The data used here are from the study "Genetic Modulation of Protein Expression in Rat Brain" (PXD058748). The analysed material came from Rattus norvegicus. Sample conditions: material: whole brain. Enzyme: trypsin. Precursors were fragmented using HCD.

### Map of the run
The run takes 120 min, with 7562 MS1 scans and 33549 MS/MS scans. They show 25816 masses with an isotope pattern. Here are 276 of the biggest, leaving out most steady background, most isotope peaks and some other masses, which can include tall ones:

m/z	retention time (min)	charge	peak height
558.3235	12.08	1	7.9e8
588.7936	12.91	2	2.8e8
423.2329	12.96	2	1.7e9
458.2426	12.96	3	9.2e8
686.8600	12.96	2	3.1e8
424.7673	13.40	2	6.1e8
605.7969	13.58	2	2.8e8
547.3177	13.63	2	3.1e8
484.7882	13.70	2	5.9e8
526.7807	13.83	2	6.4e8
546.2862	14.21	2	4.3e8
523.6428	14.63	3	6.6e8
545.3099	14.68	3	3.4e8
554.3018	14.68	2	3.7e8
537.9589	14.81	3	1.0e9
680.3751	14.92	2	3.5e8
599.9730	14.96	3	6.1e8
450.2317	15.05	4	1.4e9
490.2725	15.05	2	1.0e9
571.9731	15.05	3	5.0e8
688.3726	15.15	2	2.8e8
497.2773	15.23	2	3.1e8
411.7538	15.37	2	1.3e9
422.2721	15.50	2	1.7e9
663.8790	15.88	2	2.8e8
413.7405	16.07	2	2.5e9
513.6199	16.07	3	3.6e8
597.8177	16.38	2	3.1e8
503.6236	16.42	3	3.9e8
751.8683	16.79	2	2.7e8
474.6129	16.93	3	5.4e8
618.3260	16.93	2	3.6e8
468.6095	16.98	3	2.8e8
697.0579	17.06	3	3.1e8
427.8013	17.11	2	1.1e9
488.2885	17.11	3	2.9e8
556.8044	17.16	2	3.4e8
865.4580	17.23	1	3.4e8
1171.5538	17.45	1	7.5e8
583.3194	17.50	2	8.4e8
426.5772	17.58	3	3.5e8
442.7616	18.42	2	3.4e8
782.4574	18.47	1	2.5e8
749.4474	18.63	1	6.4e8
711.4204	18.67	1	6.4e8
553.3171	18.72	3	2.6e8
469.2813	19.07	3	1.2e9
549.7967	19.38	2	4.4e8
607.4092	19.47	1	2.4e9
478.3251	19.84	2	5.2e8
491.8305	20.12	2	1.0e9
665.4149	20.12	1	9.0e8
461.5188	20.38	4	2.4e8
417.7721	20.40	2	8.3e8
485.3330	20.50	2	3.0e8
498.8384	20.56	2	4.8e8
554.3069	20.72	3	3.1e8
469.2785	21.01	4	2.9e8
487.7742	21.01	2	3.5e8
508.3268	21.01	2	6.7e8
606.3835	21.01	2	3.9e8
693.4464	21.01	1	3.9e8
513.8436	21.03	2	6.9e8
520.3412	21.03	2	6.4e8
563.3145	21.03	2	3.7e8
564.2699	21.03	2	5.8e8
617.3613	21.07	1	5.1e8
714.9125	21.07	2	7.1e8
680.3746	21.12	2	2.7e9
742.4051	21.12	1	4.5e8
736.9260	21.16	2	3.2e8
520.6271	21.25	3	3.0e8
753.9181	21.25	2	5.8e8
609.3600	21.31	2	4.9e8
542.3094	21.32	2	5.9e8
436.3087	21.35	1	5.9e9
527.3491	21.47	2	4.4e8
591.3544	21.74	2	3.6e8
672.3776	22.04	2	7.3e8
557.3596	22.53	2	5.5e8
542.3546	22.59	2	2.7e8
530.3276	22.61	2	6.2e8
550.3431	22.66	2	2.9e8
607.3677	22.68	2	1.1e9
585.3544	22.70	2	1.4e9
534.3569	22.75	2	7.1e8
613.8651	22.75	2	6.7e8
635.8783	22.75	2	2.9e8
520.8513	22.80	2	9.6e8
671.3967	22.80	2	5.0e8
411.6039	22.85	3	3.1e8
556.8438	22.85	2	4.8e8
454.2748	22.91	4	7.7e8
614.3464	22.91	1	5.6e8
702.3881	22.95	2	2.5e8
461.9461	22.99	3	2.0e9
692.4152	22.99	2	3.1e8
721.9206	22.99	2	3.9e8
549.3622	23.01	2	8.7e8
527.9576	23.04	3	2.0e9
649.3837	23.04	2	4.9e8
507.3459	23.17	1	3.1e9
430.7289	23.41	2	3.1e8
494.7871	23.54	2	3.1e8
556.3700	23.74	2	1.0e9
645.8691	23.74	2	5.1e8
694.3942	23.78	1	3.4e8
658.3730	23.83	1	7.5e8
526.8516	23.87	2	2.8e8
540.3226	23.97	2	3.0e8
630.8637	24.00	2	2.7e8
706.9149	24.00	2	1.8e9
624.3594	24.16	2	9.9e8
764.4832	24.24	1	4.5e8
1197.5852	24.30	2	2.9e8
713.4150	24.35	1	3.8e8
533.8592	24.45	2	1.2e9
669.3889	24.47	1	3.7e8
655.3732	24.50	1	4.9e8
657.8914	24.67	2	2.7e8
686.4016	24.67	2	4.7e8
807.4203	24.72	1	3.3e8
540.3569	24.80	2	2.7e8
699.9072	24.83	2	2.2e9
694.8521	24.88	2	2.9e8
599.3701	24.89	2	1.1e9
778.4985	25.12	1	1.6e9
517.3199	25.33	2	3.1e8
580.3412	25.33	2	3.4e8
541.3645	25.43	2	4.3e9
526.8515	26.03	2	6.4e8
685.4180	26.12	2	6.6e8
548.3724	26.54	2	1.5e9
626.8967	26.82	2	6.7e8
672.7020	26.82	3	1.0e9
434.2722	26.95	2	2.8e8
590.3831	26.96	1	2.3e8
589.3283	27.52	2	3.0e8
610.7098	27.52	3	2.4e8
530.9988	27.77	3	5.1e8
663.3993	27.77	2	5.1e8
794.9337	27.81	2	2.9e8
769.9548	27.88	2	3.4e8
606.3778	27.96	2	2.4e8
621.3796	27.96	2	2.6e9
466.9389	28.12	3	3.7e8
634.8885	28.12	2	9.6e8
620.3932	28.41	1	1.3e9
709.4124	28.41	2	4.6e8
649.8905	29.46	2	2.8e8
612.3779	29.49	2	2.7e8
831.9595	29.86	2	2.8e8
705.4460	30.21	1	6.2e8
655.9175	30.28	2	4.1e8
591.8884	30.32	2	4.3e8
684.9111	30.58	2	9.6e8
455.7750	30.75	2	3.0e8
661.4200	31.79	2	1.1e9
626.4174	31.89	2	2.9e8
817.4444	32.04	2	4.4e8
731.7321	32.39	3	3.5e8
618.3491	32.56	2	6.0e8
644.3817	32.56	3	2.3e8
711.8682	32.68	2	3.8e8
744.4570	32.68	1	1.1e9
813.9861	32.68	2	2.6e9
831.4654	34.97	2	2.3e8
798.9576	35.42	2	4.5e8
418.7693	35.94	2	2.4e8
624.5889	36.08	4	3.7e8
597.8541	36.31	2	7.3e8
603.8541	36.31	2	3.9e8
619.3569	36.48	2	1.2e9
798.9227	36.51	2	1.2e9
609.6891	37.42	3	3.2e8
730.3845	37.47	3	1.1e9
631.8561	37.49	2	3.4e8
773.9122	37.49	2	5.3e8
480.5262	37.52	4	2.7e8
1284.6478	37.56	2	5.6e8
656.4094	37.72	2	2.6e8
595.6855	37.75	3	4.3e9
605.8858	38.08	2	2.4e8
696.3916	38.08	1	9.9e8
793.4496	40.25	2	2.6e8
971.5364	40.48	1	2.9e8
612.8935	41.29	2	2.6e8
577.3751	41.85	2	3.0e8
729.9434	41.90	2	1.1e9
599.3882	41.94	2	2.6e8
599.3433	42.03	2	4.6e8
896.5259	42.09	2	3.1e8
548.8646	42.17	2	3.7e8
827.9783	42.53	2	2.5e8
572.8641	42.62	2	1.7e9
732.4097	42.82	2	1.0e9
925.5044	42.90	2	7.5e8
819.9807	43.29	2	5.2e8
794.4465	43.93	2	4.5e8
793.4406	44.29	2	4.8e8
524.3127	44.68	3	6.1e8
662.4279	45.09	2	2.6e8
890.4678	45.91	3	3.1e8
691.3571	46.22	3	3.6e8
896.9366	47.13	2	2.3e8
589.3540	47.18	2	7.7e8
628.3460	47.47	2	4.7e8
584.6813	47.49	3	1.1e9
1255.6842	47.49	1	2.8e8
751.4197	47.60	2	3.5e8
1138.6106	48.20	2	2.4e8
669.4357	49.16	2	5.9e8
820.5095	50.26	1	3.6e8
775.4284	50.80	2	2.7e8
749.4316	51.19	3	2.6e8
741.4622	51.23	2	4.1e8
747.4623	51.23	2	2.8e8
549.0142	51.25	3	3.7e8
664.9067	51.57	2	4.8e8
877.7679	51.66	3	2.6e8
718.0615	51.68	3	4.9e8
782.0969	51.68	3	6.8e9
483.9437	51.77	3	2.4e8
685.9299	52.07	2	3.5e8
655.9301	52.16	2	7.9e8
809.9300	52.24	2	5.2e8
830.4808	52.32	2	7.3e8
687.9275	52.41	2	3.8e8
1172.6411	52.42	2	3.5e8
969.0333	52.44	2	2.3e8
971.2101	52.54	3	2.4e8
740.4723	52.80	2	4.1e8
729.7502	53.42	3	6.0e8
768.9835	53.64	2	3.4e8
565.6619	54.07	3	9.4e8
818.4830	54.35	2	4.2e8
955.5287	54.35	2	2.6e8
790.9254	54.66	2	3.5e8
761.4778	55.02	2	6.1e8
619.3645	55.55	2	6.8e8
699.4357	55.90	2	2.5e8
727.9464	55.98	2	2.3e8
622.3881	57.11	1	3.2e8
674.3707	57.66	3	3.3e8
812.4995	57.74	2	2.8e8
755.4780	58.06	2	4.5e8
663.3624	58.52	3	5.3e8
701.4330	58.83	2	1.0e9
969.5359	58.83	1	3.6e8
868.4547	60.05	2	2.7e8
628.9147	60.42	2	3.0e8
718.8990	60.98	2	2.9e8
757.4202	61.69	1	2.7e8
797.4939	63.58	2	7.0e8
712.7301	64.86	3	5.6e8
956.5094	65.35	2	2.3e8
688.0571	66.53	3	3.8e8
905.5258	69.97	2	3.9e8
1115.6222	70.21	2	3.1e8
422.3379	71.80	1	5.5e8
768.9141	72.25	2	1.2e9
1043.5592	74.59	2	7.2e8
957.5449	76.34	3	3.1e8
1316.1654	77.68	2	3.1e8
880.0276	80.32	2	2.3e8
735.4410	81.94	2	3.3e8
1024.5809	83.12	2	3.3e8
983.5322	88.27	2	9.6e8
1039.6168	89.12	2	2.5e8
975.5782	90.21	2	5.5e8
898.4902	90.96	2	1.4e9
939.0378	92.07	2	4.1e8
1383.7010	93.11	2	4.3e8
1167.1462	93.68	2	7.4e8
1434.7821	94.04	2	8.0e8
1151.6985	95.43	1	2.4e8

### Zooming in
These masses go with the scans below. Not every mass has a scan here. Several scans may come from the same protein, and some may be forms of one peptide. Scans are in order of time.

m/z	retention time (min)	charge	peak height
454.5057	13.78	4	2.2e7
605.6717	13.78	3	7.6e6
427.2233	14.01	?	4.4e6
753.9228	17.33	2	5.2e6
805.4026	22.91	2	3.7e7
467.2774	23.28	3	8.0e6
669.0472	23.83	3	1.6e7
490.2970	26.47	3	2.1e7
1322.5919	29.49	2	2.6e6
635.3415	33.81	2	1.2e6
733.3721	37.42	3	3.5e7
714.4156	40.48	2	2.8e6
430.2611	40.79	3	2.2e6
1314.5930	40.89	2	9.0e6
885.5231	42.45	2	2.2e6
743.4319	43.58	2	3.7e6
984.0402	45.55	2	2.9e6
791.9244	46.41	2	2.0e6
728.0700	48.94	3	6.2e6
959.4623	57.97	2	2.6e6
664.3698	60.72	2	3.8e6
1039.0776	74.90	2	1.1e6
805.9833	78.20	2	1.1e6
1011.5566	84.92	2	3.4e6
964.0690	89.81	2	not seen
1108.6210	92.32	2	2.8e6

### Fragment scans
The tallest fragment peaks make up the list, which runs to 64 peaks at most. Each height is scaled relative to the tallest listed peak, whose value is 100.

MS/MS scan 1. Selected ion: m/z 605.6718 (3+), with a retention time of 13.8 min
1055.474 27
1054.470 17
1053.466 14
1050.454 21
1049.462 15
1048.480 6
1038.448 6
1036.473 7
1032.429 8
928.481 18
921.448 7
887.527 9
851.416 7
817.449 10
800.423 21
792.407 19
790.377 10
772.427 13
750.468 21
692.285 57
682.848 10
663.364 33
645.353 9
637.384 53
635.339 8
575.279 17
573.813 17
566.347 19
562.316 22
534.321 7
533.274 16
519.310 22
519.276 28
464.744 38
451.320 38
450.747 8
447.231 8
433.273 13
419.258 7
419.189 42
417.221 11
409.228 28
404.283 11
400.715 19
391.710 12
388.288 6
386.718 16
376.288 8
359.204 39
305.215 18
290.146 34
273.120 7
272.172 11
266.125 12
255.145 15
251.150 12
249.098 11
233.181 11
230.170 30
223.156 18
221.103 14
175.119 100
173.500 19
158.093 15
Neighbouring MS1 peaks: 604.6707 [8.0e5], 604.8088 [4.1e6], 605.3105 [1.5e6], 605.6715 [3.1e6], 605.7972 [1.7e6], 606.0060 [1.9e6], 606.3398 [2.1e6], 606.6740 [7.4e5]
Fragment ions: 451.320 y1 +K(tmtpro); 566.347 y2 +D; 637.384 y3 +A; 750.468 y4 +L; 887.527 y5 +H; 433.273 b1 +(tmtpro)-Q; 562.316 b2 +E; 663.364 b3 +T; 800.423 b4 +H; 400.715 b4²⁺; 928.481 b5 +Q; 464.744 b5²⁺; 533.274 b6²⁺ +H; 682.848 b9²⁺ +LAD; 645.353 b3-H2O; 391.710 b4-H2O²⁺; 534.321 a2; 772.427 a4; 305.215 intact tag
Proposed sequence: (tmtpro)-QETHQHLADK(tmtpro)
Confidence: 99%
Also possible: n/a
Protein: Small ribosomal subunit protein uS5m (Mrps5, D3ZYT2)
Likely interfering peptide: (tmtpro)-VDASDEDR/2 at m/z 605.80, with 175.119 y1; 290.146 y2; 419.189 y3; 519.310 b2; 692.285 y6; 792.407 b5; 921.448 b6; 1036.473 b7

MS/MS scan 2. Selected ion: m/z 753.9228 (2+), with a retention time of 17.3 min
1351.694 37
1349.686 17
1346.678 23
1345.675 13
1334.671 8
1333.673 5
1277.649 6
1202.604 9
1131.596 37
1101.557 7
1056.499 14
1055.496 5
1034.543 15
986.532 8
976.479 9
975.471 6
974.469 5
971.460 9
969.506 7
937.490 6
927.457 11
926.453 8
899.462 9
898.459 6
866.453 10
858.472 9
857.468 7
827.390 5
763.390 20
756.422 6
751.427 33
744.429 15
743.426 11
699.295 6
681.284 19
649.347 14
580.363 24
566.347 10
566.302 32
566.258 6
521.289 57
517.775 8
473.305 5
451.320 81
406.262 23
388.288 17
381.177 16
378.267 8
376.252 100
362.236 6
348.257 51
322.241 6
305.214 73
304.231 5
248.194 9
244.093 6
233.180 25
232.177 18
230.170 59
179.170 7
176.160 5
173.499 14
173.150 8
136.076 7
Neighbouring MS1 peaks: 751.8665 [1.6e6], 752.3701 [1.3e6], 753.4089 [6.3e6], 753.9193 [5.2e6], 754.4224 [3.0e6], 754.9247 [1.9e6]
Fragment ions: 451.320 y1 +K(tmtpro); 566.347 y2 +D; 751.427 y4 +GQ; 866.453 y5 +D; 937.490 y6 +A; 1034.543 y7 +P; 517.775 y7²⁺; 1131.596 y8 +P; 566.302 y8²⁺; 376.252 b1 +(tmtpro)-A; 473.305 b2 +P; 756.422 b5 +PAD; 348.257 a1; 244.093 internal-ADG; 381.177 internal-PPAD; 566.258 internal-PPADGQ; 305.214 intact tag
Proposed sequence: (tmtpro)-APPADGQDK(tmtpro)
Confidence: 99%
Also possible: n/a
Protein: Translin-associated protein X (Tsnax, Q9JHB5)
Likely interfering peptide: (tmtpro)-TDQNYEK(tmtpro)/2 at m/z 753.41, with 521.289 b2; 580.363 y2; 649.347 b3; 743.426 y3; 763.390 b4; 857.468 y4; 926.453 b5; 1055.496 b6

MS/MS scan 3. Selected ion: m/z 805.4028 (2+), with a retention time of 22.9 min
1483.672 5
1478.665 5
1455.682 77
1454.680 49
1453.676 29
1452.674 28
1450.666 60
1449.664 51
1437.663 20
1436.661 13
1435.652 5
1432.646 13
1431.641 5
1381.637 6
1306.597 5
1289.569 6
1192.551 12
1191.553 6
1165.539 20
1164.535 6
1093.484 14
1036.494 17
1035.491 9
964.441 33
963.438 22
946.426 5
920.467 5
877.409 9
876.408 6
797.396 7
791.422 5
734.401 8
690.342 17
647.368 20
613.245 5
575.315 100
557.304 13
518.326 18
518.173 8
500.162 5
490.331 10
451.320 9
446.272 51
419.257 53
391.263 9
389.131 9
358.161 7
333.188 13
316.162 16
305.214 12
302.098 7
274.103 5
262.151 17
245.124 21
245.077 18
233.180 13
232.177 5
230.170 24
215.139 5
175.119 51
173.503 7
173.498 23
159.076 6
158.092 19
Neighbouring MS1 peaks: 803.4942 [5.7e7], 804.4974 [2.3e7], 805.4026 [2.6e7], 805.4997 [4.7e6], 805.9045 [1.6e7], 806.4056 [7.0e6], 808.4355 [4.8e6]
Fragment ions: 175.119 y1 +R; 262.151 y2 +S; 333.188 y3 +A; 446.272 y4 +L; 575.315 y5 +E; 690.342 y6 +D; 876.408 y8 +GE; 963.438 y9 +S; 1191.553 y11 +VE; 419.257 b1 +(tmtpro)-N; 518.326 b2 +V; 647.368 b3 +E; 734.401 b4 +S; 791.422 b5 +G; 920.467 b6 +E; 1035.491 b7 +D; 1164.535 b8 +E; 158.092 y1-NH3; 245.124 y2-NH3; 316.162 y3-NH3; 557.304 y5-H2O; 391.263 a1; 490.331 a2; 159.076 internal-AS; 245.077 internal-ED; 274.103 internal-ESG; 302.098 internal-GED; 358.161 internal-DEL; 389.131 internal-SGED; 305.214 intact tag
Proposed sequence: (tmtpro)-NVESGEDELASR
Confidence: 99%
Also possible: n/a
Protein: Serine/threonine-protein phosphatase PGAM5, mitochondrial (Pgam5, G3V9N1)

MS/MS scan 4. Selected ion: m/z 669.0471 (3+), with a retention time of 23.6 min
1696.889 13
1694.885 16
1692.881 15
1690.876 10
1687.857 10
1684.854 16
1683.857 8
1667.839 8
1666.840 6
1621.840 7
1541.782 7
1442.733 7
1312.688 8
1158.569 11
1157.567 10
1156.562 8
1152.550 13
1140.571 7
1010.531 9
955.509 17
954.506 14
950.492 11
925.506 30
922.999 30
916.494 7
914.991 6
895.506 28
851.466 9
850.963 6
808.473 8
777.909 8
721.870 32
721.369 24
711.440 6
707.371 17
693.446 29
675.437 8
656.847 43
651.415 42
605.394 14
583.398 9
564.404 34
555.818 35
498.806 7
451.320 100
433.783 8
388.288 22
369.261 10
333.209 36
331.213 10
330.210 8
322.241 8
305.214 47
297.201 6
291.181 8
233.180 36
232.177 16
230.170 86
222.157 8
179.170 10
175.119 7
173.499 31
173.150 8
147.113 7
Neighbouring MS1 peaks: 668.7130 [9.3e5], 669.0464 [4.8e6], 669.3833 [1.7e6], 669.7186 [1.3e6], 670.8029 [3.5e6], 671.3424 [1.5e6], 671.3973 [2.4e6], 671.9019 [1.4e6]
Fragment ions: 451.320 y1 +K(tmtpro); 564.404 y2 +I; 693.446 y3 +E; 808.473 y4 +D; 895.506 y5 +S; 1010.531 y6 +D; 369.261 b1²⁺ +(tmtpro)-K(tmtpro); 433.783 b2²⁺ +E; 555.818 b4²⁺ +ED; 1312.688 b6 +SD; 656.847 b6²⁺; 721.369 b7²⁺ +E; 777.909 b8²⁺ +I; 675.437 y3-H2O; 305.214 intact tag; 721.870 b7²⁺ M+1
Proposed sequence: (tmtpro)-K(tmtpro)EEDSDEIK(tmtpro)
Confidence: 99%
Also possible: n/a
Protein: Cysteine and histidine-rich domain-containing protein 1 (Chordc1, D4A4T9)

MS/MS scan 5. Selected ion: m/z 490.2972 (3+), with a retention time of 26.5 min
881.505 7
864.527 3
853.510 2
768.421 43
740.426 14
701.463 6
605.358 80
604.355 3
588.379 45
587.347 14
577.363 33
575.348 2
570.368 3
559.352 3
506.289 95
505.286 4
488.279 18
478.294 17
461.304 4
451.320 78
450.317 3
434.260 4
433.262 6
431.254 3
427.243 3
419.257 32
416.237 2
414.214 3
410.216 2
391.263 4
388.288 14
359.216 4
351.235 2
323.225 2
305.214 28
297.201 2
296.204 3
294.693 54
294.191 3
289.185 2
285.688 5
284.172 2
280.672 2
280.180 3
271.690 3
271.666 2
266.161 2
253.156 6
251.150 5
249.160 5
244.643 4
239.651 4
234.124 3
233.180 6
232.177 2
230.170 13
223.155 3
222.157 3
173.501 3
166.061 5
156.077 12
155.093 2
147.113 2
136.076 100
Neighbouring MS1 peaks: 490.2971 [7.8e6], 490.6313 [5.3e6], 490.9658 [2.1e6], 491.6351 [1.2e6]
Fragment ions: 451.320 y1 +K(tmtpro); 588.379 y2 +H; 294.693 y2²⁺; 701.463 y3 +I; 351.235 y3²⁺; 864.527 y4 +Y; 419.257 b1 +(tmtpro)-N; 506.289 b2 +S; 605.358 b3 +V; 768.421 b4 +Y; 881.505 b5 +I; 570.368 y2-H2O; 488.279 b2-H2O; 587.347 b3-H2O; 391.263 a1; 478.294 a2; 577.363 a3; 740.426 a4; 853.510 a5; 223.155 internal-IH-CO; 251.150 internal-IH; 414.214 internal-YIH; 136.076 imm. Y; 305.214 intact tag
Proposed sequence: (tmtpro)-NSVYIHK(tmtpro)
Confidence: 99%
Also possible: n/a
Protein: Pleckstrin homology domain-containing family D member 1 (Plekhd1, B1WBU8)

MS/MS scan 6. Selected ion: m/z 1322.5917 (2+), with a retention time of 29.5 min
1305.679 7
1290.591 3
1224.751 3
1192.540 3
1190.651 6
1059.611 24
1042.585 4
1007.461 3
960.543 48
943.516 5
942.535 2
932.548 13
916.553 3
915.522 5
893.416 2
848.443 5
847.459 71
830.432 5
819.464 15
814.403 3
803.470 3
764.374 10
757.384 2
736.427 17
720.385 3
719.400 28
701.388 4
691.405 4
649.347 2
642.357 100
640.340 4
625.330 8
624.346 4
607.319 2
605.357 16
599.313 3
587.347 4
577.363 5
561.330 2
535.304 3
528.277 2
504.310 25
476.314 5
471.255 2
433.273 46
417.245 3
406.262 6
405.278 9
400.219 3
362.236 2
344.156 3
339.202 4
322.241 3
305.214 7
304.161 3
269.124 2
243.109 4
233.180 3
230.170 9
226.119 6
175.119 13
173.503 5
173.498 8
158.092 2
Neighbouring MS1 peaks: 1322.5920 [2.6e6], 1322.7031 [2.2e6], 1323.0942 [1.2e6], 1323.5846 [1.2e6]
Fragment ions: 175.119 y1 +R; 304.161 y2 +E; 417.245 y3 +L; 642.357 y5 +PQ; 757.384 y6 +D; 406.262 b1 +(tmtpro)-T; 535.304 b2 +E; 649.347 b3 +N; 764.374 b4 +D; 893.416 b5 +E; 1007.461 b6 +N; 1192.540 b8 +GQ; 158.092 y1-NH3; 400.219 y3-NH3; 528.277 y4-NH3; 624.346 y5-H2O; 625.330 y5-NH3; 1290.591 parent-CH4SO²⁺; 339.202 internal-PQL; 305.214 intact tag
Proposed sequence: (tmtpro)-TENDENGQAENFSM(ox)DPQLER
Confidence: 99%
Also possible: n/a
Protein: Dynamin-3 (Dnm3, Q08877)

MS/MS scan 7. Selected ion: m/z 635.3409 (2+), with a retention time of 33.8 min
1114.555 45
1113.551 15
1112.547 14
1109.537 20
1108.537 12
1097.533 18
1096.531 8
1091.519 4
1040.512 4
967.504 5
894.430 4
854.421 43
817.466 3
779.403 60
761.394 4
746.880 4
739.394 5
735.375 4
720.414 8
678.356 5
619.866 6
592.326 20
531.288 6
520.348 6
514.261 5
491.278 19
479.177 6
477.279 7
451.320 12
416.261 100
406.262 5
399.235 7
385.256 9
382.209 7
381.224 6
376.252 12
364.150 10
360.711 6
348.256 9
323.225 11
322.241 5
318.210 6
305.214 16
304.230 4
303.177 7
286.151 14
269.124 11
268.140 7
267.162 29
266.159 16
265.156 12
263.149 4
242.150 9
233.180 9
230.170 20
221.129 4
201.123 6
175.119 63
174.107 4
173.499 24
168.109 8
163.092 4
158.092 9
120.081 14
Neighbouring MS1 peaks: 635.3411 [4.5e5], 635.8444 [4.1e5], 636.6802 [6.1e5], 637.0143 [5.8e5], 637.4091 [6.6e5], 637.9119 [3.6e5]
Fragment ions: 175.119 y1 +R; 303.177 y2 +Q; 416.261 y3 +L; 531.288 y4 +D; 678.356 y5 +F; 779.403 y6 +T; 894.430 y7 +D; 376.252 b1 +(tmtpro)-A; 491.278 b2 +D; 592.326 b3 +T; 739.394 b4 +F; 854.421 b5 +D; 967.504 b6 +L; 158.092 y1-NH3; 286.151 y2-NH3; 399.235 y3-NH3; 514.261 y4-NH3; 761.394 y6-H2O; 348.256 a1; 242.150 internal-LQ; 364.150 internal-DTF; 479.177 internal-DTFD; 120.081 imm. F; 305.214 intact tag
Proposed sequence: (tmtpro)-ADTFDLQR
Confidence: 99%
Also possible: n/a
Protein: Tumor suppressor candidate 3 (Tusc3, A0A0G2KAE2)

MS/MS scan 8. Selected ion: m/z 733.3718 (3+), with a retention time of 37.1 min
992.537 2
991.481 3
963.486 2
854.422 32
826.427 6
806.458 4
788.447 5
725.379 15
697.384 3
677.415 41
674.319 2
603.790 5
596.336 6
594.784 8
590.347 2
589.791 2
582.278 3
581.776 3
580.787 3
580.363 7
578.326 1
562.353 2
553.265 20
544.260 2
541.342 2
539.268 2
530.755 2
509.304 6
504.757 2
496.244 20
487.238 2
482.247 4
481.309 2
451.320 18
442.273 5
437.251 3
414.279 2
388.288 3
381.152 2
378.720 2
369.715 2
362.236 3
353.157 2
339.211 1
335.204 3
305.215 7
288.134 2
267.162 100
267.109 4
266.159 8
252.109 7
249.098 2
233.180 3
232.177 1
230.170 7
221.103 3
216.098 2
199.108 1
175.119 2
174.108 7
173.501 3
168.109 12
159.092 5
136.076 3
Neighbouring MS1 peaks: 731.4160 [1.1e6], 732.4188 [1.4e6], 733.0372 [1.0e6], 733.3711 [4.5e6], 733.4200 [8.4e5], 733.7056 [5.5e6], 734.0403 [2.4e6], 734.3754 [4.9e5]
Fragment ions: 451.320 y1 +K(tmtpro); 580.363 y2 +E; 677.415 y3 +P; 339.211 y3²⁺; 806.458 y4 +E; 992.537 y5 +W; 362.236 b1 +(tmtpro)-G; 509.304 b2 +F; 596.336 b3 +S; 725.379 b4 +E; 854.422 b5 +E; 991.481 b6 +H; 496.244 b6²⁺; 553.265 b7²⁺ +N; 603.790 b8²⁺ +T; 562.353 y2-H2O; 788.447 y4-H2O; 578.326 b3-H2O; 487.238 b6-H2O²⁺; 544.260 b7-H2O²⁺; 594.784 b8-H2O²⁺; 481.309 a2; 697.384 a4; 826.427 a5; 963.486 a6; 216.098 internal-NT; 249.098 internal-EH-H2O; 252.109 internal-HN; 267.109 internal-EH; 288.134 internal-TW; 353.157 internal-HNT; 381.152 internal-EHN; 159.092 imm. W; 305.215 intact tag
Proposed sequence: (tmtpro)-GFSEEHNTWEPEK(tmtpro)
Confidence: 99%
Also possible: n/a
Protein: Cbx5 protein (Cbx5, B2RYU7)

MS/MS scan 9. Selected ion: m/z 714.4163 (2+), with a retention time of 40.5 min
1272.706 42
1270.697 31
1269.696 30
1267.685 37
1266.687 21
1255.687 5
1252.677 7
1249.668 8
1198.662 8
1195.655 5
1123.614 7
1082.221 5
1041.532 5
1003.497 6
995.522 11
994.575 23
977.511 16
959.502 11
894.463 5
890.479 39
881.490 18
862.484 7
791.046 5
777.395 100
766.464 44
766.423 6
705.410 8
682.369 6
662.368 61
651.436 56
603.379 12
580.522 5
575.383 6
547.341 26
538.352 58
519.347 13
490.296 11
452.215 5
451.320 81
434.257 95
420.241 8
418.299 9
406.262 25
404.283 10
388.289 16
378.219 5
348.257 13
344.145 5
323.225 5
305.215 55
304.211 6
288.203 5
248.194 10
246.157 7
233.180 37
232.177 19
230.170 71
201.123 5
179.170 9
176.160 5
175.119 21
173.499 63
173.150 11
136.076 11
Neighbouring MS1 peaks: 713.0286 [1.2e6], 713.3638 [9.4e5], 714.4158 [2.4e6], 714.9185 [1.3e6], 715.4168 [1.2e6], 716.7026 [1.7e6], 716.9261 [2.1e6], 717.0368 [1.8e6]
Fragment ions: 451.320 y1 +K(tmtpro); 538.352 y2 +S; 651.436 y3 +L; 766.464 y4 +D; 881.490 y5 +D; 994.575 y6 +L; 434.257 b1 +(tmtpro)-E; 547.341 b2 +L; 662.368 b3 +D; 777.395 b4 +D; 890.479 b5 +L; 977.511 b6 +S; 959.502 b6-H2O; 406.262 a1; 519.347 a2; 862.484 a5; 705.410 parent-H2O²⁺; 201.123 internal-LS; 344.145 internal-LDD; 305.215 intact tag
Proposed sequence: (tmtpro)-ELDDLSK(tmtpro)
Confidence: 99%
Also possible: n/a
Protein: Ubiquitin/ISG15-conjugating enzyme E2 L6 (Ube2l6, Q4V8J2)

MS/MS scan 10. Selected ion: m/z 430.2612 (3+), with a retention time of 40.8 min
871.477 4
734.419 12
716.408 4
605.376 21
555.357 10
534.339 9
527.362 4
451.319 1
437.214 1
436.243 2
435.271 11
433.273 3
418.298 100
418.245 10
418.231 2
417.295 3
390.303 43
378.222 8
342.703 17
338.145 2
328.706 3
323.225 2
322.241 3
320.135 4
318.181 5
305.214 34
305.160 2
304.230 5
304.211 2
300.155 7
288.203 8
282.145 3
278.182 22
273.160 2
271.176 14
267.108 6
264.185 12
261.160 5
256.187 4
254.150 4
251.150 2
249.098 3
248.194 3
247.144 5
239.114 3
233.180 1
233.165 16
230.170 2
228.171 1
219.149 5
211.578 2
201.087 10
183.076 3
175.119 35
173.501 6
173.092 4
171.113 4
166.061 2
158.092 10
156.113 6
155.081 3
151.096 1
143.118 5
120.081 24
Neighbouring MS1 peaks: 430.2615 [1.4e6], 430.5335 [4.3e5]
Fragment ions: 175.119 y1 +R; 288.203 y2 +L; 435.271 y3 +F; 534.339 y4 +V; 605.376 y5 +A; 734.419 y6 +E; 871.477 y7 +H; 436.243 y7²⁺; 418.298 b1 +(tmtpro)-L; 555.357 b2 +H; 278.182 b2²⁺; 342.703 b3²⁺ +E; 378.222 b4²⁺ +A; 158.092 y1-NH3; 271.176 y2-NH3; 418.245 y3-NH3; 716.408 y6-H2O; 390.303 a1; 527.362 a2; 143.118 internal-AV-CO; 171.113 internal-AV; 173.092 internal-EA-CO; 183.076 internal-EA-H2O; 201.087 internal-EA; 219.149 internal-VF-CO; 233.165 internal-FL-CO; 239.114 internal-HE-CO; 247.144 internal-VF; 249.098 internal-HE-H2O; 261.160 internal-FL; 267.108 internal-HE; 282.145 internal-EAV-H2O; 300.155 internal-EAV; 318.181 internal-AVF; 320.135 internal-HEA-H2O; 338.145 internal-HEA; 437.214 internal-HEAV; 120.081 imm. F; 305.214 intact tag
Proposed sequence: (tmtpro)-LHEAVFLR
Confidence: 99%
Also possible: n/a
Protein: Aminoacylase-1A (Acy1a, Q6AYS7) (or a close relative)

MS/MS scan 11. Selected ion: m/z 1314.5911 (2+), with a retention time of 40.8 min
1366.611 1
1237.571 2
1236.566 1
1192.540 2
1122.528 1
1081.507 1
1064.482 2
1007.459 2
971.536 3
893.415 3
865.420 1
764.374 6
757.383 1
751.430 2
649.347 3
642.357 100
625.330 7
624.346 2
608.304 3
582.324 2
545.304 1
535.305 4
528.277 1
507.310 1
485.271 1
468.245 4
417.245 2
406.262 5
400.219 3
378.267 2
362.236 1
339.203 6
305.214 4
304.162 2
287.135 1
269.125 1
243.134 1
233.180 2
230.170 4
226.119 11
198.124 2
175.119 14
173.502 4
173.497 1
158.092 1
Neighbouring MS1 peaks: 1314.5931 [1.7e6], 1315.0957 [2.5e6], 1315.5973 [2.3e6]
Compared with scan 6, this peptide measures about 16.00 Da lighter. The peaks in common include scan 6's b5, b6, b8, y1, y2, y3, y5 and y6.
Fragment ions: 175.119 y1 +R; 304.162 y2 +E; 417.245 y3 +L; 545.304 y4 +Q; 642.357 y5 +P; 757.383 y6 +D; 1122.528 y9 +FSM; 1236.566 y10 +N; 406.262 b1 +(tmtpro)-T; 535.305 b2 +E; 649.347 b3 +N; 764.374 b4 +D; 893.415 b5 +E; 1007.459 b6 +N; 1064.482 b7 +G; 1192.540 b8 +Q; 158.092 y1-NH3; 287.135 y2-NH3; 400.219 y3-NH3; 528.277 y4-NH3; 624.346 y5-H2O; 625.330 y5-NH3; 378.267 a1; 507.310 a2; 865.420 a5; 198.124 internal-PQ-CO; 226.119 internal-PQ; 243.134 internal-LE; 339.203 internal-PQL; 468.245 internal-PQLE; 305.214 intact tag; 1237.571 y10 M+1
Proposed sequence: (tmtpro)-TENDENGQAENFSMDPQLER
Confidence: 99%
Also possible: n/a
Protein: Dynamin-3 (Dnm3, Q08877)

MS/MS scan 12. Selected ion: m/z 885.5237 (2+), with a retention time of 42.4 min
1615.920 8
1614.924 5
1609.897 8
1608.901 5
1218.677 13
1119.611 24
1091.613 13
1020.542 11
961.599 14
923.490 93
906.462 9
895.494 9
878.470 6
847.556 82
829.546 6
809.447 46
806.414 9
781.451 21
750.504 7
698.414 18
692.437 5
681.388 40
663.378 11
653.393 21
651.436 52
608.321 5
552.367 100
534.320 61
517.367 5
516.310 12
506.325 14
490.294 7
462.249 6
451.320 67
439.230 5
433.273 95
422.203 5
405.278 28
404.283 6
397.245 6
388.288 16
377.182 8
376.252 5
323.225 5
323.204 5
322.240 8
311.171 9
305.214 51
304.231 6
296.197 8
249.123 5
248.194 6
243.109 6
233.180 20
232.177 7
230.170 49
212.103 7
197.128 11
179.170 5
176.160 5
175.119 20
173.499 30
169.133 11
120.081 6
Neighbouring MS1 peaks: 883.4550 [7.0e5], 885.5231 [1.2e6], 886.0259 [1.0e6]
Fragment ions: 451.320 y1 +K(tmtpro); 552.367 y2 +T; 651.436 y3 +V; 750.504 y4 +V; 847.556 y5 +P; 961.599 y6 +N; 433.273 b1 +(tmtpro)-Q; 534.320 b2 +T; 681.388 b3 +F; 809.447 b4 +Q; 923.490 b5 +N; 1020.542 b6 +P; 1119.611 b7 +V; 1218.677 b8 +V; 829.546 y5-H2O; 516.310 b2-H2O; 663.378 b3-H2O; 906.462 b5-NH3; 405.278 a1; 506.325 a2; 653.393 a3; 781.451 a4; 895.494 a5; 1091.613 a7; 169.133 internal-PV-CO; 197.128 internal-PV; 212.103 internal-NP; 243.109 internal-QN; 249.123 internal-TF; 296.197 internal-PVV; 311.171 internal-NPV; 377.182 internal-TFQ; 397.245 internal-PVVT; 439.230 internal-QNPV; 120.081 imm. F; 305.214 intact tag
Proposed sequence: (tmtpro)-QTFQNPVVTK(tmtpro)
Confidence: 99%
Also possible: n/a
Protein: Zinc finger protein 183 (Rnf113a2, A0A8I5ZN54)

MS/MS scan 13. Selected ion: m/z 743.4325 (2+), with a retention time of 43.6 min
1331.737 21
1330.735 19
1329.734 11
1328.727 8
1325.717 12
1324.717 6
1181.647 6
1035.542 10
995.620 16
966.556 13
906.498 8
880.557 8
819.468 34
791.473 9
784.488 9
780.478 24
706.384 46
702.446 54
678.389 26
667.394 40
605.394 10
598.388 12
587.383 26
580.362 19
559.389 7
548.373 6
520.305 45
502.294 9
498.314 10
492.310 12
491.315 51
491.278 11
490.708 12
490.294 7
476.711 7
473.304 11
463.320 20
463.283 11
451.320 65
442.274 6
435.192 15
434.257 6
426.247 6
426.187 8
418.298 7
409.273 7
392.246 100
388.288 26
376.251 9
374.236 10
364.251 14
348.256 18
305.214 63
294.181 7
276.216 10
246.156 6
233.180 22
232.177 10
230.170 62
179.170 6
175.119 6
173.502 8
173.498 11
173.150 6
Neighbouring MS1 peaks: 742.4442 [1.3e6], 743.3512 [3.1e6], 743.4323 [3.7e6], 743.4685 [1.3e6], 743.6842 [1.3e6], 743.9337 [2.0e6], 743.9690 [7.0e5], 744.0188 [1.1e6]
Fragment ions: 451.320 y1 +K(tmtpro); 580.362 y2 +E; 667.394 y3 +S; 780.478 y4 +L; 966.556 y5 +W; 392.246 b1 +(tmtpro)-S; 520.305 b2 +Q; 706.384 b3 +W; 819.468 b4 +L; 906.498 b5 +S; 1035.542 b6 +E; 502.294 b2-H2O; 364.251 a1; 492.310 a2; 678.389 a3; 791.473 a4; 305.214 intact tag
Proposed sequence: (tmtpro)-SQWLSEK(tmtpro)
Confidence: 99%
Also possible: n/a
Protein: Glutathione S-transferase Mu 2 (Gstm2, P08010) (or a close relative)

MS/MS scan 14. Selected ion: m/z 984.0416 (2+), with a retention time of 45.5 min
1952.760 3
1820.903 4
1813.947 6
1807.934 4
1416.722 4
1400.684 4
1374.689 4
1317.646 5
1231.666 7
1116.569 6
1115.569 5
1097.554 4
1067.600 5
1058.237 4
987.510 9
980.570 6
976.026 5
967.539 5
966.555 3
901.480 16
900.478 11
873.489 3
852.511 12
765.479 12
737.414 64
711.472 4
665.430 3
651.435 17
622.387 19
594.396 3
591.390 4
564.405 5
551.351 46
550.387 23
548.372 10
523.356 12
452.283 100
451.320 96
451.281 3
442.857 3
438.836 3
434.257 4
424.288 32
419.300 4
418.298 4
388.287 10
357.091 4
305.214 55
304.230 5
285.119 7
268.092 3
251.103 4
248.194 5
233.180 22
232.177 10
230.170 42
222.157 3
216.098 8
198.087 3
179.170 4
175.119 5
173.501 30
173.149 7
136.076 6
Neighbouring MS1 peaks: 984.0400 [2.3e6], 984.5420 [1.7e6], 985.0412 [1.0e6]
Fragment ions: 451.320 y1 +K(tmtpro); 550.387 y2 +V; 651.435 y3 +T; 765.479 y4 +N; 852.511 y5 +S; 980.570 y6 +Q; 1067.600 y7 +S; 1416.722 y10 +ADY; 452.283 b1 +(tmtpro)-F; 551.351 b2 +V; 622.387 b3 +A; 737.414 b4 +D; 900.478 b5 +Y; 987.510 b6 +S; 1115.569 b7 +Q; 1097.554 b7-H2O; 424.288 a1; 523.356 a2; 594.396 a3; 198.087 internal-SQ-H2O; 216.098 internal-SQ; 251.103 internal-YS; 136.076 imm. Y; 305.214 intact tag; 1116.569 b7 M+1
Proposed sequence: (tmtpro)-FVADYSQSNTVK(tmtpro)
Confidence: 99%
Also possible: n/a
Protein: Solute carrier family 25 member 44 (Slc25a44, A6J675)

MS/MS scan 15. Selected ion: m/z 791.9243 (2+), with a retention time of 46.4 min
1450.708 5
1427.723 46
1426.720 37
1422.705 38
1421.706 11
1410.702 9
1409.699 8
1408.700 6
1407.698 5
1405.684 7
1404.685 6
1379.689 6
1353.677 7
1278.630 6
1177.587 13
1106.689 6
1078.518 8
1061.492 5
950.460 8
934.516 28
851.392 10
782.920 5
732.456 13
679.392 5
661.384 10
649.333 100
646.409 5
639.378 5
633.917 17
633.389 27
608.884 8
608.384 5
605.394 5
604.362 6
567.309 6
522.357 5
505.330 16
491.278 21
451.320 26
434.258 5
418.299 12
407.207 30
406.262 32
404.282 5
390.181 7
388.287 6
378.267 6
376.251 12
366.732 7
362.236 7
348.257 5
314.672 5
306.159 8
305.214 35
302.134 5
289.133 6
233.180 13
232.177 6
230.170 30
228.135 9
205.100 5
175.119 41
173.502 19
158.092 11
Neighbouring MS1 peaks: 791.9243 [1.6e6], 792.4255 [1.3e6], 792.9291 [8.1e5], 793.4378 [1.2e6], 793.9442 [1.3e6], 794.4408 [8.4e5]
Fragment ions: 175.119 y1 +R; 306.159 y2 +M; 407.207 y3 +T; 649.333 y5 +LE; 851.392 y7 +SD; 950.460 y8 +V; 1078.518 y9 +Q; 1177.587 y10 +V; 406.262 b1 +(tmtpro)-T; 505.330 b2 +V; 633.389 b3 +Q; 732.456 b4 +V; 934.516 b6 +SD; 158.092 y1-NH3; 289.133 y2-NH3; 390.181 y3-NH3; 1061.492 y9-NH3; 378.267 a1; 605.394 a3; 782.920 parent-H2O²⁺; 228.135 internal-VQ; 302.134 internal-VSD; 305.214 intact tag
Proposed sequence: (tmtpro)-TVQVSDLETMR
Confidence: 99%
Also possible: n/a
Protein: Protein arginine methyltransferase 2 (Prmt2, Q6AYB9)

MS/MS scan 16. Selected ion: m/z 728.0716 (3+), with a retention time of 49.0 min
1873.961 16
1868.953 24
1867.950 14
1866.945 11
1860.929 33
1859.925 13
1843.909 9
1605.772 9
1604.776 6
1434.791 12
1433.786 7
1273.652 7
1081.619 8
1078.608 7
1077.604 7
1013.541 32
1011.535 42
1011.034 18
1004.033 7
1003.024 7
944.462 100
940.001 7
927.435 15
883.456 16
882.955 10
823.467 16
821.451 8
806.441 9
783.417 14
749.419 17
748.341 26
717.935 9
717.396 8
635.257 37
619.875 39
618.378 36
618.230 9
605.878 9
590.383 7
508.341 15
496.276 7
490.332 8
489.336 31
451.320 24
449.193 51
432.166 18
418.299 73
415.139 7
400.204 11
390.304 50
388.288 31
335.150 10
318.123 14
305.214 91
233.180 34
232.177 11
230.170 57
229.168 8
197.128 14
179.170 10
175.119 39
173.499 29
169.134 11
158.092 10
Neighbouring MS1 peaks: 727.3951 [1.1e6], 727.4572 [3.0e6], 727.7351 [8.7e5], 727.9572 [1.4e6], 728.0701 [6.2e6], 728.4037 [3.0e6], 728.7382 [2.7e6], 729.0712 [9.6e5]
Fragment ions: 175.119 y1 +R; 335.150 y2 +C(cam); 449.193 y3 +N; 635.257 y5 +GE; 748.341 y6 +L; 944.462 y8 +PV; 1433.786 y10 +GK(tmtpro); 717.396 y10²⁺; 882.955 y13²⁺ +AEM; 418.299 b1 +(tmtpro)-I; 489.336 b2 +A; 618.378 b3 +E; 749.419 b4 +M; 806.441 b5 +G; 619.875 b6²⁺ +K(tmtpro); 717.935 b8²⁺ +PV; 158.092 y1-NH3; 318.123 y2-NH3; 432.166 y3-NH3; 618.230 y5-NH3; 927.435 y8-NH3; 390.304 a1; 590.383 a3; 169.134 internal-PV-CO; 197.128 internal-PV; 490.332 internal-GK(tmtpro); 496.276 internal-PVLGE; 305.214 intact tag; 883.456 y13²⁺ M+1; 1434.791 y10 M+1
Proposed sequence: (tmtpro)-IAEMGK(tmtpro)PVLGENC(cam)R
Confidence: 99%
Also possible: n/a
Protein: Sodium/calcium exchanger 2 (Slc8a2, P48768)

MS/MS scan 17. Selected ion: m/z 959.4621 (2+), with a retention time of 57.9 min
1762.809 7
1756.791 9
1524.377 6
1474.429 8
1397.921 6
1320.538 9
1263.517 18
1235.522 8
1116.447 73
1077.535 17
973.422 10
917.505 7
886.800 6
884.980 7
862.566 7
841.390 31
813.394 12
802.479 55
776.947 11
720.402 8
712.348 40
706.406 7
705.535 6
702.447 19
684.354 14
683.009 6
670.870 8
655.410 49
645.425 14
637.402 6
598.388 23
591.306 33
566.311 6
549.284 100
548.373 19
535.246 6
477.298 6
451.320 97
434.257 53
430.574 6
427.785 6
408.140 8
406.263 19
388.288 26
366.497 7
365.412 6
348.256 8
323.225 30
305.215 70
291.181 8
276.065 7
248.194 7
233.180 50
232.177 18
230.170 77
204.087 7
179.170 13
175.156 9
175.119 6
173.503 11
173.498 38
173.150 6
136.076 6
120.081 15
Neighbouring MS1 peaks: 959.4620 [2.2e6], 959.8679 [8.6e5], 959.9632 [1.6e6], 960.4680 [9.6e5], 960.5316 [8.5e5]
Fragment ions: 451.320 y1 +K(tmtpro); 598.388 y2 +F; 655.410 y3 +G; 802.479 y4 +F; 917.505 y5 +D; 1077.535 y6 +C(cam); 434.257 b1 +(tmtpro)-E; 549.284 b2 +D; 712.348 b3 +Y; 841.390 b4 +E; 1116.447 b6 +C(cam)D; 1263.517 b7 +F; 1320.538 b8 +G; 637.402 y3-H2O; 406.263 a1; 684.354 a3; 813.394 a4; 1235.522 a7; 276.065 internal-C(cam)D; 408.140 internal-DYE; 120.081 imm. F; 136.076 imm. Y; 305.215 intact tag
Proposed sequence: (tmtpro)-EDYEC(cam)DFGFK(tmtpro)
Confidence: 99%
Also possible: n/a
Protein: Sortilin-related receptor (Sorl1, P0DSP1)

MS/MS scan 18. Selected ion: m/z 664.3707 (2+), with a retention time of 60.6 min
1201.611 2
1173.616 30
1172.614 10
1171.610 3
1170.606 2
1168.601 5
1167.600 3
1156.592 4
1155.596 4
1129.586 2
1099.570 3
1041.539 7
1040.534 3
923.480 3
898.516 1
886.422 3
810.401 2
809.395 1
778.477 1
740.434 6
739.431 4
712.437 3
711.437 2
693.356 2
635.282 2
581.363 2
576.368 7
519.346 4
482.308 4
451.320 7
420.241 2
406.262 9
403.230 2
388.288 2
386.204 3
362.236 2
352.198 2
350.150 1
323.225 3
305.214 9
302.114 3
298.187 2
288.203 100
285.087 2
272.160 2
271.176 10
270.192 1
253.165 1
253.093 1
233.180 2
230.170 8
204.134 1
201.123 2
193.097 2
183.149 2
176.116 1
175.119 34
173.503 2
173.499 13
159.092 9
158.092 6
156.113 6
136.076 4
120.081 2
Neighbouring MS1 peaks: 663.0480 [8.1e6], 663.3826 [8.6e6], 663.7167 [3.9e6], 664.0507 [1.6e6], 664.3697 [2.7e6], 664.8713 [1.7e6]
Fragment ions: 175.119 y1 +R; 288.203 y2 +I; 403.230 y3 +D; 809.395 y6 +GYW; 406.262 b1 +(tmtpro)-T; 519.346 b2 +L; 576.368 b3 +G; 739.431 b4 +Y; 1040.534 b6 +WD; 158.092 y1-NH3; 270.192 y2-H2O; 271.176 y2-NH3; 386.204 y3-NH3; 711.437 a4; 302.114 internal-WD; 350.150 internal-YW; 136.076 imm. Y; 159.092 imm. W; 305.214 intact tag
Proposed sequence: (tmtpro)-TLGYWDIR
Confidence: 99%
Also possible: n/a
Protein: Glutathione S-transferase Mu 7 (Gstm7, P08009) (or a close relative)

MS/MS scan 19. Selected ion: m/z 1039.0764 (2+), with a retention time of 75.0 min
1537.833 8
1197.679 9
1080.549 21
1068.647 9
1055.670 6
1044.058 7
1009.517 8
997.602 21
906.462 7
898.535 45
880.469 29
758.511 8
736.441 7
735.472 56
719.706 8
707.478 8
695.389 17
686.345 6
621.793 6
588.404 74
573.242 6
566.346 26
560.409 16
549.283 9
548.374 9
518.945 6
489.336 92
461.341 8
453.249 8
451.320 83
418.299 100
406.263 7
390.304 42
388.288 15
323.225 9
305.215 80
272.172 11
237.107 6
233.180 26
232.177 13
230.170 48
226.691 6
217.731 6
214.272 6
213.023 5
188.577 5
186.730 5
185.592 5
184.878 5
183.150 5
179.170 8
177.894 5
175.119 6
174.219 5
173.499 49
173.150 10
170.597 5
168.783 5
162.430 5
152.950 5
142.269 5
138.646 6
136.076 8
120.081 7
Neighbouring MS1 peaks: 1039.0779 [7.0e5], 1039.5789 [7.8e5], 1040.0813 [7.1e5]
Fragment ions: 451.320 y1 +K(tmtpro); 566.346 y2 +D; 695.389 y3 +E; 880.469 y5 +GQ; 1009.517 y6 +E; 1080.549 y7 +A; 418.299 b1 +(tmtpro)-I; 489.336 b2 +A; 588.404 b3 +V; 735.472 b4 +F; 898.535 b5 +Y; 997.602 b6 +V; 1068.647 b7 +A; 1197.679 b8 +E; 390.304 a1; 461.341 a2; 560.409 a3; 707.478 a4; 120.081 imm. F; 136.076 imm. Y; 305.215 intact tag
Proposed sequence: (tmtpro)-IAVFYVAEGQEDK(tmtpro)
Confidence: 99%
Also possible: n/a
Protein: Ral GTPase-activating protein subunit alpha-1 (Ralgapa1, O55007)

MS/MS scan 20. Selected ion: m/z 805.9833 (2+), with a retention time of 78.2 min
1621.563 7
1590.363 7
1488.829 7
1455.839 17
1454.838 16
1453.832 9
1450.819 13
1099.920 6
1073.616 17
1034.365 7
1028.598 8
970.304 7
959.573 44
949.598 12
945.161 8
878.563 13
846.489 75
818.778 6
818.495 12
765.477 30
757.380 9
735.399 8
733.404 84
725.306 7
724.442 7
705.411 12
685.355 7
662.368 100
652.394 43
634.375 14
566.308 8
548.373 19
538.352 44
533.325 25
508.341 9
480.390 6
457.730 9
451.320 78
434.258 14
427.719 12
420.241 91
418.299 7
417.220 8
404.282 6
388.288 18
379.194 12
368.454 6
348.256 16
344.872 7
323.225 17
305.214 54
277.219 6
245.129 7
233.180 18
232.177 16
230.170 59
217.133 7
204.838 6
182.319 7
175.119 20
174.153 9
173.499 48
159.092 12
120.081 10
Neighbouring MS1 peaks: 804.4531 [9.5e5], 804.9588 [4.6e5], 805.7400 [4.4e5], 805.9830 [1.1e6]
Fragment ions: 451.320 y1 +K(tmtpro); 538.352 y2 +S; 652.394 y3 +N; 765.477 y4 +L; 878.563 y5 +L; 949.598 y6 +A; 420.241 b1 +(tmtpro)-D; 533.325 b2 +L; 662.368 b3 +E; 733.404 b4 +A; 846.489 b5 +L; 959.573 b6 +L; 1073.616 b7 +N; 634.375 a3; 705.411 a4; 818.495 a5; 305.214 intact tag
Proposed sequence: (tmtpro)-DLEALLNSK(tmtpro)
Confidence: 99%
Also possible: n/a
Protein: Prelamin-A/C (Lmna, P48679)

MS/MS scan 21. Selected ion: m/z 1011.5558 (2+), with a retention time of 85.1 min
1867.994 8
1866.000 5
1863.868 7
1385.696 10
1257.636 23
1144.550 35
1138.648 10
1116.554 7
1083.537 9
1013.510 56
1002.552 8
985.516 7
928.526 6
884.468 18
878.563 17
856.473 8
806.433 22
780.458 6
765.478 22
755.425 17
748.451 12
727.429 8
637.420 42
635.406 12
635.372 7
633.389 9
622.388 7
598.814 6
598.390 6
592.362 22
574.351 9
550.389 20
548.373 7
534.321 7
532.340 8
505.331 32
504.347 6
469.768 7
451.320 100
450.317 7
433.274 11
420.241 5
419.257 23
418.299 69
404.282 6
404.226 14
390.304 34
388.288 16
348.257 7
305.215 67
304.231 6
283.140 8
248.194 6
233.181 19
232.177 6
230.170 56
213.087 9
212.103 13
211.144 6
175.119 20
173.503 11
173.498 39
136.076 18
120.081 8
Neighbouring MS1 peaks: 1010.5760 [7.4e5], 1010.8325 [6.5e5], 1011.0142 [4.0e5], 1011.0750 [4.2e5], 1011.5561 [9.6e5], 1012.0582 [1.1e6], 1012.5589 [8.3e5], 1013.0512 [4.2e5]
Fragment ions: 451.320 y1 +K(tmtpro); 550.389 y2 +V; 637.420 y3 +S; 765.478 y4 +Q; 878.563 y5 +L; 1138.648 y7 +EM; 418.299 b1 +(tmtpro)-L; 505.331 b2 +S; 592.362 b3 +S; 755.425 b4 +Y; 884.468 b5 +E; 1013.510 b6 +E; 1144.550 b7 +M; 1257.636 b8 +L; 1385.696 b9 +Q; 748.451 y4-NH3; 574.351 b3-H2O; 390.304 a1; 727.429 a4; 856.473 a5; 985.516 a6; 1116.554 a7; 1002.552 parent-H2O²⁺; 136.076 imm. Y; 305.215 intact tag
Proposed sequence: (tmtpro)-LSSYEEMLQSVK(tmtpro)
Confidence: 99%
Also possible: n/a
Protein: Exocyst complex component 1 (Exoc1, A0A8I5ZLJ5)

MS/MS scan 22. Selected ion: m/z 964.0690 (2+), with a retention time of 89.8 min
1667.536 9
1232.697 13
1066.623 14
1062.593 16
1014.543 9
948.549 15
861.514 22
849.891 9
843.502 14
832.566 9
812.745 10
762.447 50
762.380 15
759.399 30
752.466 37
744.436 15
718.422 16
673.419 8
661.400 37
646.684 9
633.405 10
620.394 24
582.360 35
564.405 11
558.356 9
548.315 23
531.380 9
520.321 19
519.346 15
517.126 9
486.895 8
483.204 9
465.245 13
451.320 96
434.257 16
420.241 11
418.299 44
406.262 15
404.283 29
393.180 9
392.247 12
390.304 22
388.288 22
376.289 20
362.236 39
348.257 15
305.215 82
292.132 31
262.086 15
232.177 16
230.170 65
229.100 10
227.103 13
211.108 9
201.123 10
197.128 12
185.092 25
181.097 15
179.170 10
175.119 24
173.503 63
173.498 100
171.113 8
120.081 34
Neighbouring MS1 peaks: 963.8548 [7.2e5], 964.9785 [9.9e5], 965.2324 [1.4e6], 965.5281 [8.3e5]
Fragment ions: 451.320 y1 +K(tmtpro); 582.360 y2 +M; 752.466 y4 +GI; 1066.623 y7 +SNI; 362.236 b1 +(tmtpro)-G; 548.315 b2 +W; 661.400 b3 +L; 762.447 b4 +T; 861.514 b5 +V; 948.549 b6 +S; 1062.593 b7 +N; 1232.697 b9 +IG; 744.436 b4-H2O; 843.502 b5-H2O; 520.321 a2; 633.405 a3; 305.215 intact tag
Proposed sequence: (tmtpro)-GWLTVSNIGIMK(tmtpro)
Confidence: 99%
Also possible: n/a
Protein: Dynamin-3 (Dnm3, Q08877)

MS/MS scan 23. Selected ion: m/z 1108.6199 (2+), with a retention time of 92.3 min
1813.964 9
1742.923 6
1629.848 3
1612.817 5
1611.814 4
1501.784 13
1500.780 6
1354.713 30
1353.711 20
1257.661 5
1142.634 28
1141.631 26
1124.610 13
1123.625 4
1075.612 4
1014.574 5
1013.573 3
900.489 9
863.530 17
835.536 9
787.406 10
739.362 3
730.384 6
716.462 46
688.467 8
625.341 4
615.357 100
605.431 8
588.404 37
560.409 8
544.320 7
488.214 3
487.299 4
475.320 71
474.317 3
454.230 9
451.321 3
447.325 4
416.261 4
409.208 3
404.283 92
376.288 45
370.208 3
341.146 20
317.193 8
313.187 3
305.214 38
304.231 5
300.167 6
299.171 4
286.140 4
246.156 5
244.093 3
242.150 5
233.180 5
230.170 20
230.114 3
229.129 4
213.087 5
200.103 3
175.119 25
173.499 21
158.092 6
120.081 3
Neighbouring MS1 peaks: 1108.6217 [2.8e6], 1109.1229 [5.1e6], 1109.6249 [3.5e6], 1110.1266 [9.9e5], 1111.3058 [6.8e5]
Fragment ions: 175.119 y1 +R; 246.156 y2 +A; 317.193 y3 +A; 416.261 y4 +V; 487.299 y5 +A; 544.320 y6 +G; 615.357 y7 +A; 730.384 y8 +D; 787.406 y9 +G; 900.489 y10 +L; 1013.573 y11 +L; 1141.631 y12 +Q; 1353.711 y14 +PD; 1500.780 y15 +F; 404.283 b1 +(tmtpro)-V; 475.320 b2 +A; 588.404 b3 +L; 716.462 b4 +Q; 863.530 b5 +F; 1075.612 b7 +PD; 158.092 y1-NH3; 229.129 y2-NH3; 300.167 y3-NH3; 1123.625 y12-H2O; 1124.610 y12-NH3; 1611.814 y16-NH3; 376.288 a1; 447.325 a2; 560.409 a3; 688.467 a4; 835.536 a5; 200.103 internal-AGA; 213.087 internal-PD; 242.150 internal-LQ; 244.093 internal-DQ; 286.140 internal-LGD; 299.171 internal-AGAV; 313.187 internal-ALQ; 341.146 internal-PDQ; 454.230 internal-PDQL; 488.214 internal-QFPD; 120.081 imm. F; 305.214 intact tag; 1142.634 y12 M+1; 1354.713 y14 M+1; 1612.817 y16-NH3 M+1
Proposed sequence: (tmtpro)-VALQFPDQLLGDAGAVAAR
Confidence: 99%
Also possible: n/a
Protein: 2-(3-amino-3-carboxypropyl)histidine synthase subunit 2 (Dph2, Q568Y2)

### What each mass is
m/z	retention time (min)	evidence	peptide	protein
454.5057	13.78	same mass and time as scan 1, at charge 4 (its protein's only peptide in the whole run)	(tmtpro)-QETHQHLADK(tmtpro)	Mrps5 (rests on one peptide)
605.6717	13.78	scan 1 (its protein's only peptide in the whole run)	(tmtpro)-QETHQHLADK(tmtpro)	Mrps5 (rests on one peptide)
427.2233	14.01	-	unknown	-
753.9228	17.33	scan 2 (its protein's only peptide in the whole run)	(tmtpro)-APPADGQDK(tmtpro)	Tsnax (rests on one peptide)
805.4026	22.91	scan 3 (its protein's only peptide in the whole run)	(tmtpro)-NVESGEDELASR	Pgam5 (rests on one peptide)
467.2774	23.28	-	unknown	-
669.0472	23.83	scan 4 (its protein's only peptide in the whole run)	(tmtpro)-K(tmtpro)EEDSDEIK(tmtpro)	Chordc1 (rests on one peptide)
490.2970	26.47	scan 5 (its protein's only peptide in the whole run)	(tmtpro)-NSVYIHK(tmtpro)	Plekhd1 (rests on one peptide)
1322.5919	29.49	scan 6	(tmtpro)-TENDENGQAENFSM(ox)DPQLER	Dnm3
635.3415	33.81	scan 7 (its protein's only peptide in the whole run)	(tmtpro)-ADTFDLQR	Tusc3 (rests on one peptide)
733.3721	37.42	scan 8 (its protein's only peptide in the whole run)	(tmtpro)-GFSEEHNTWEPEK(tmtpro)	Cbx5 (rests on one peptide)
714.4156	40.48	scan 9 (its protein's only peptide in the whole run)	(tmtpro)-ELDDLSK(tmtpro)	Ube2l6 (rests on one peptide)
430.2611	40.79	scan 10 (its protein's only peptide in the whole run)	(tmtpro)-LHEAVFLR	Acy1a (or a close relative) (rests on one peptide)
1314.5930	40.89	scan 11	(tmtpro)-TENDENGQAENFSMDPQLER	Dnm3
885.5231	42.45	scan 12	(tmtpro)-QTFQNPVVTK(tmtpro)	Rnf113a2
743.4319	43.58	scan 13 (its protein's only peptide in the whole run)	(tmtpro)-SQWLSEK(tmtpro)	Gstm2 (or a close relative) (rests on one peptide)
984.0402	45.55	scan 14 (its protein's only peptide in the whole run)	(tmtpro)-FVADYSQSNTVK(tmtpro)	Slc25a44 (rests on one peptide)
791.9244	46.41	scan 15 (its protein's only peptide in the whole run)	(tmtpro)-TVQVSDLETMR	Prmt2 (rests on one peptide)
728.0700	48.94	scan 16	(tmtpro)-IAEMGK(tmtpro)PVLGENC(cam)R	Slc8a2
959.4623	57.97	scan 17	(tmtpro)-EDYEC(cam)DFGFK(tmtpro)	Sorl1
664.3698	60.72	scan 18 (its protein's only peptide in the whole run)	(tmtpro)-TLGYWDIR	Gstm7 (or a close relative) (rests on one peptide)
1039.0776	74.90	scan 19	(tmtpro)-IAVFYVAEGQEDK(tmtpro)	Ralgapa1
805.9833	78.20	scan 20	(tmtpro)-DLEALLNSK(tmtpro)	Lmna
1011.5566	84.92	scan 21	(tmtpro)-LSSYEEMLQSVK(tmtpro)	Exoc1
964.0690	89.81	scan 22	(tmtpro)-GWLTVSNIGIMK(tmtpro)	Dnm3
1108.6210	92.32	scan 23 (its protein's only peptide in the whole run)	(tmtpro)-VALQFPDQLLGDAGAVAAR	Dph2 (rests on one peptide)

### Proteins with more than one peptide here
- Scans 6, 11 and 22: 2 peptides of Dynamin-3 (Dnm3, Q08877). These scans cover residues 530-541 and 638-657 of its 869 residues.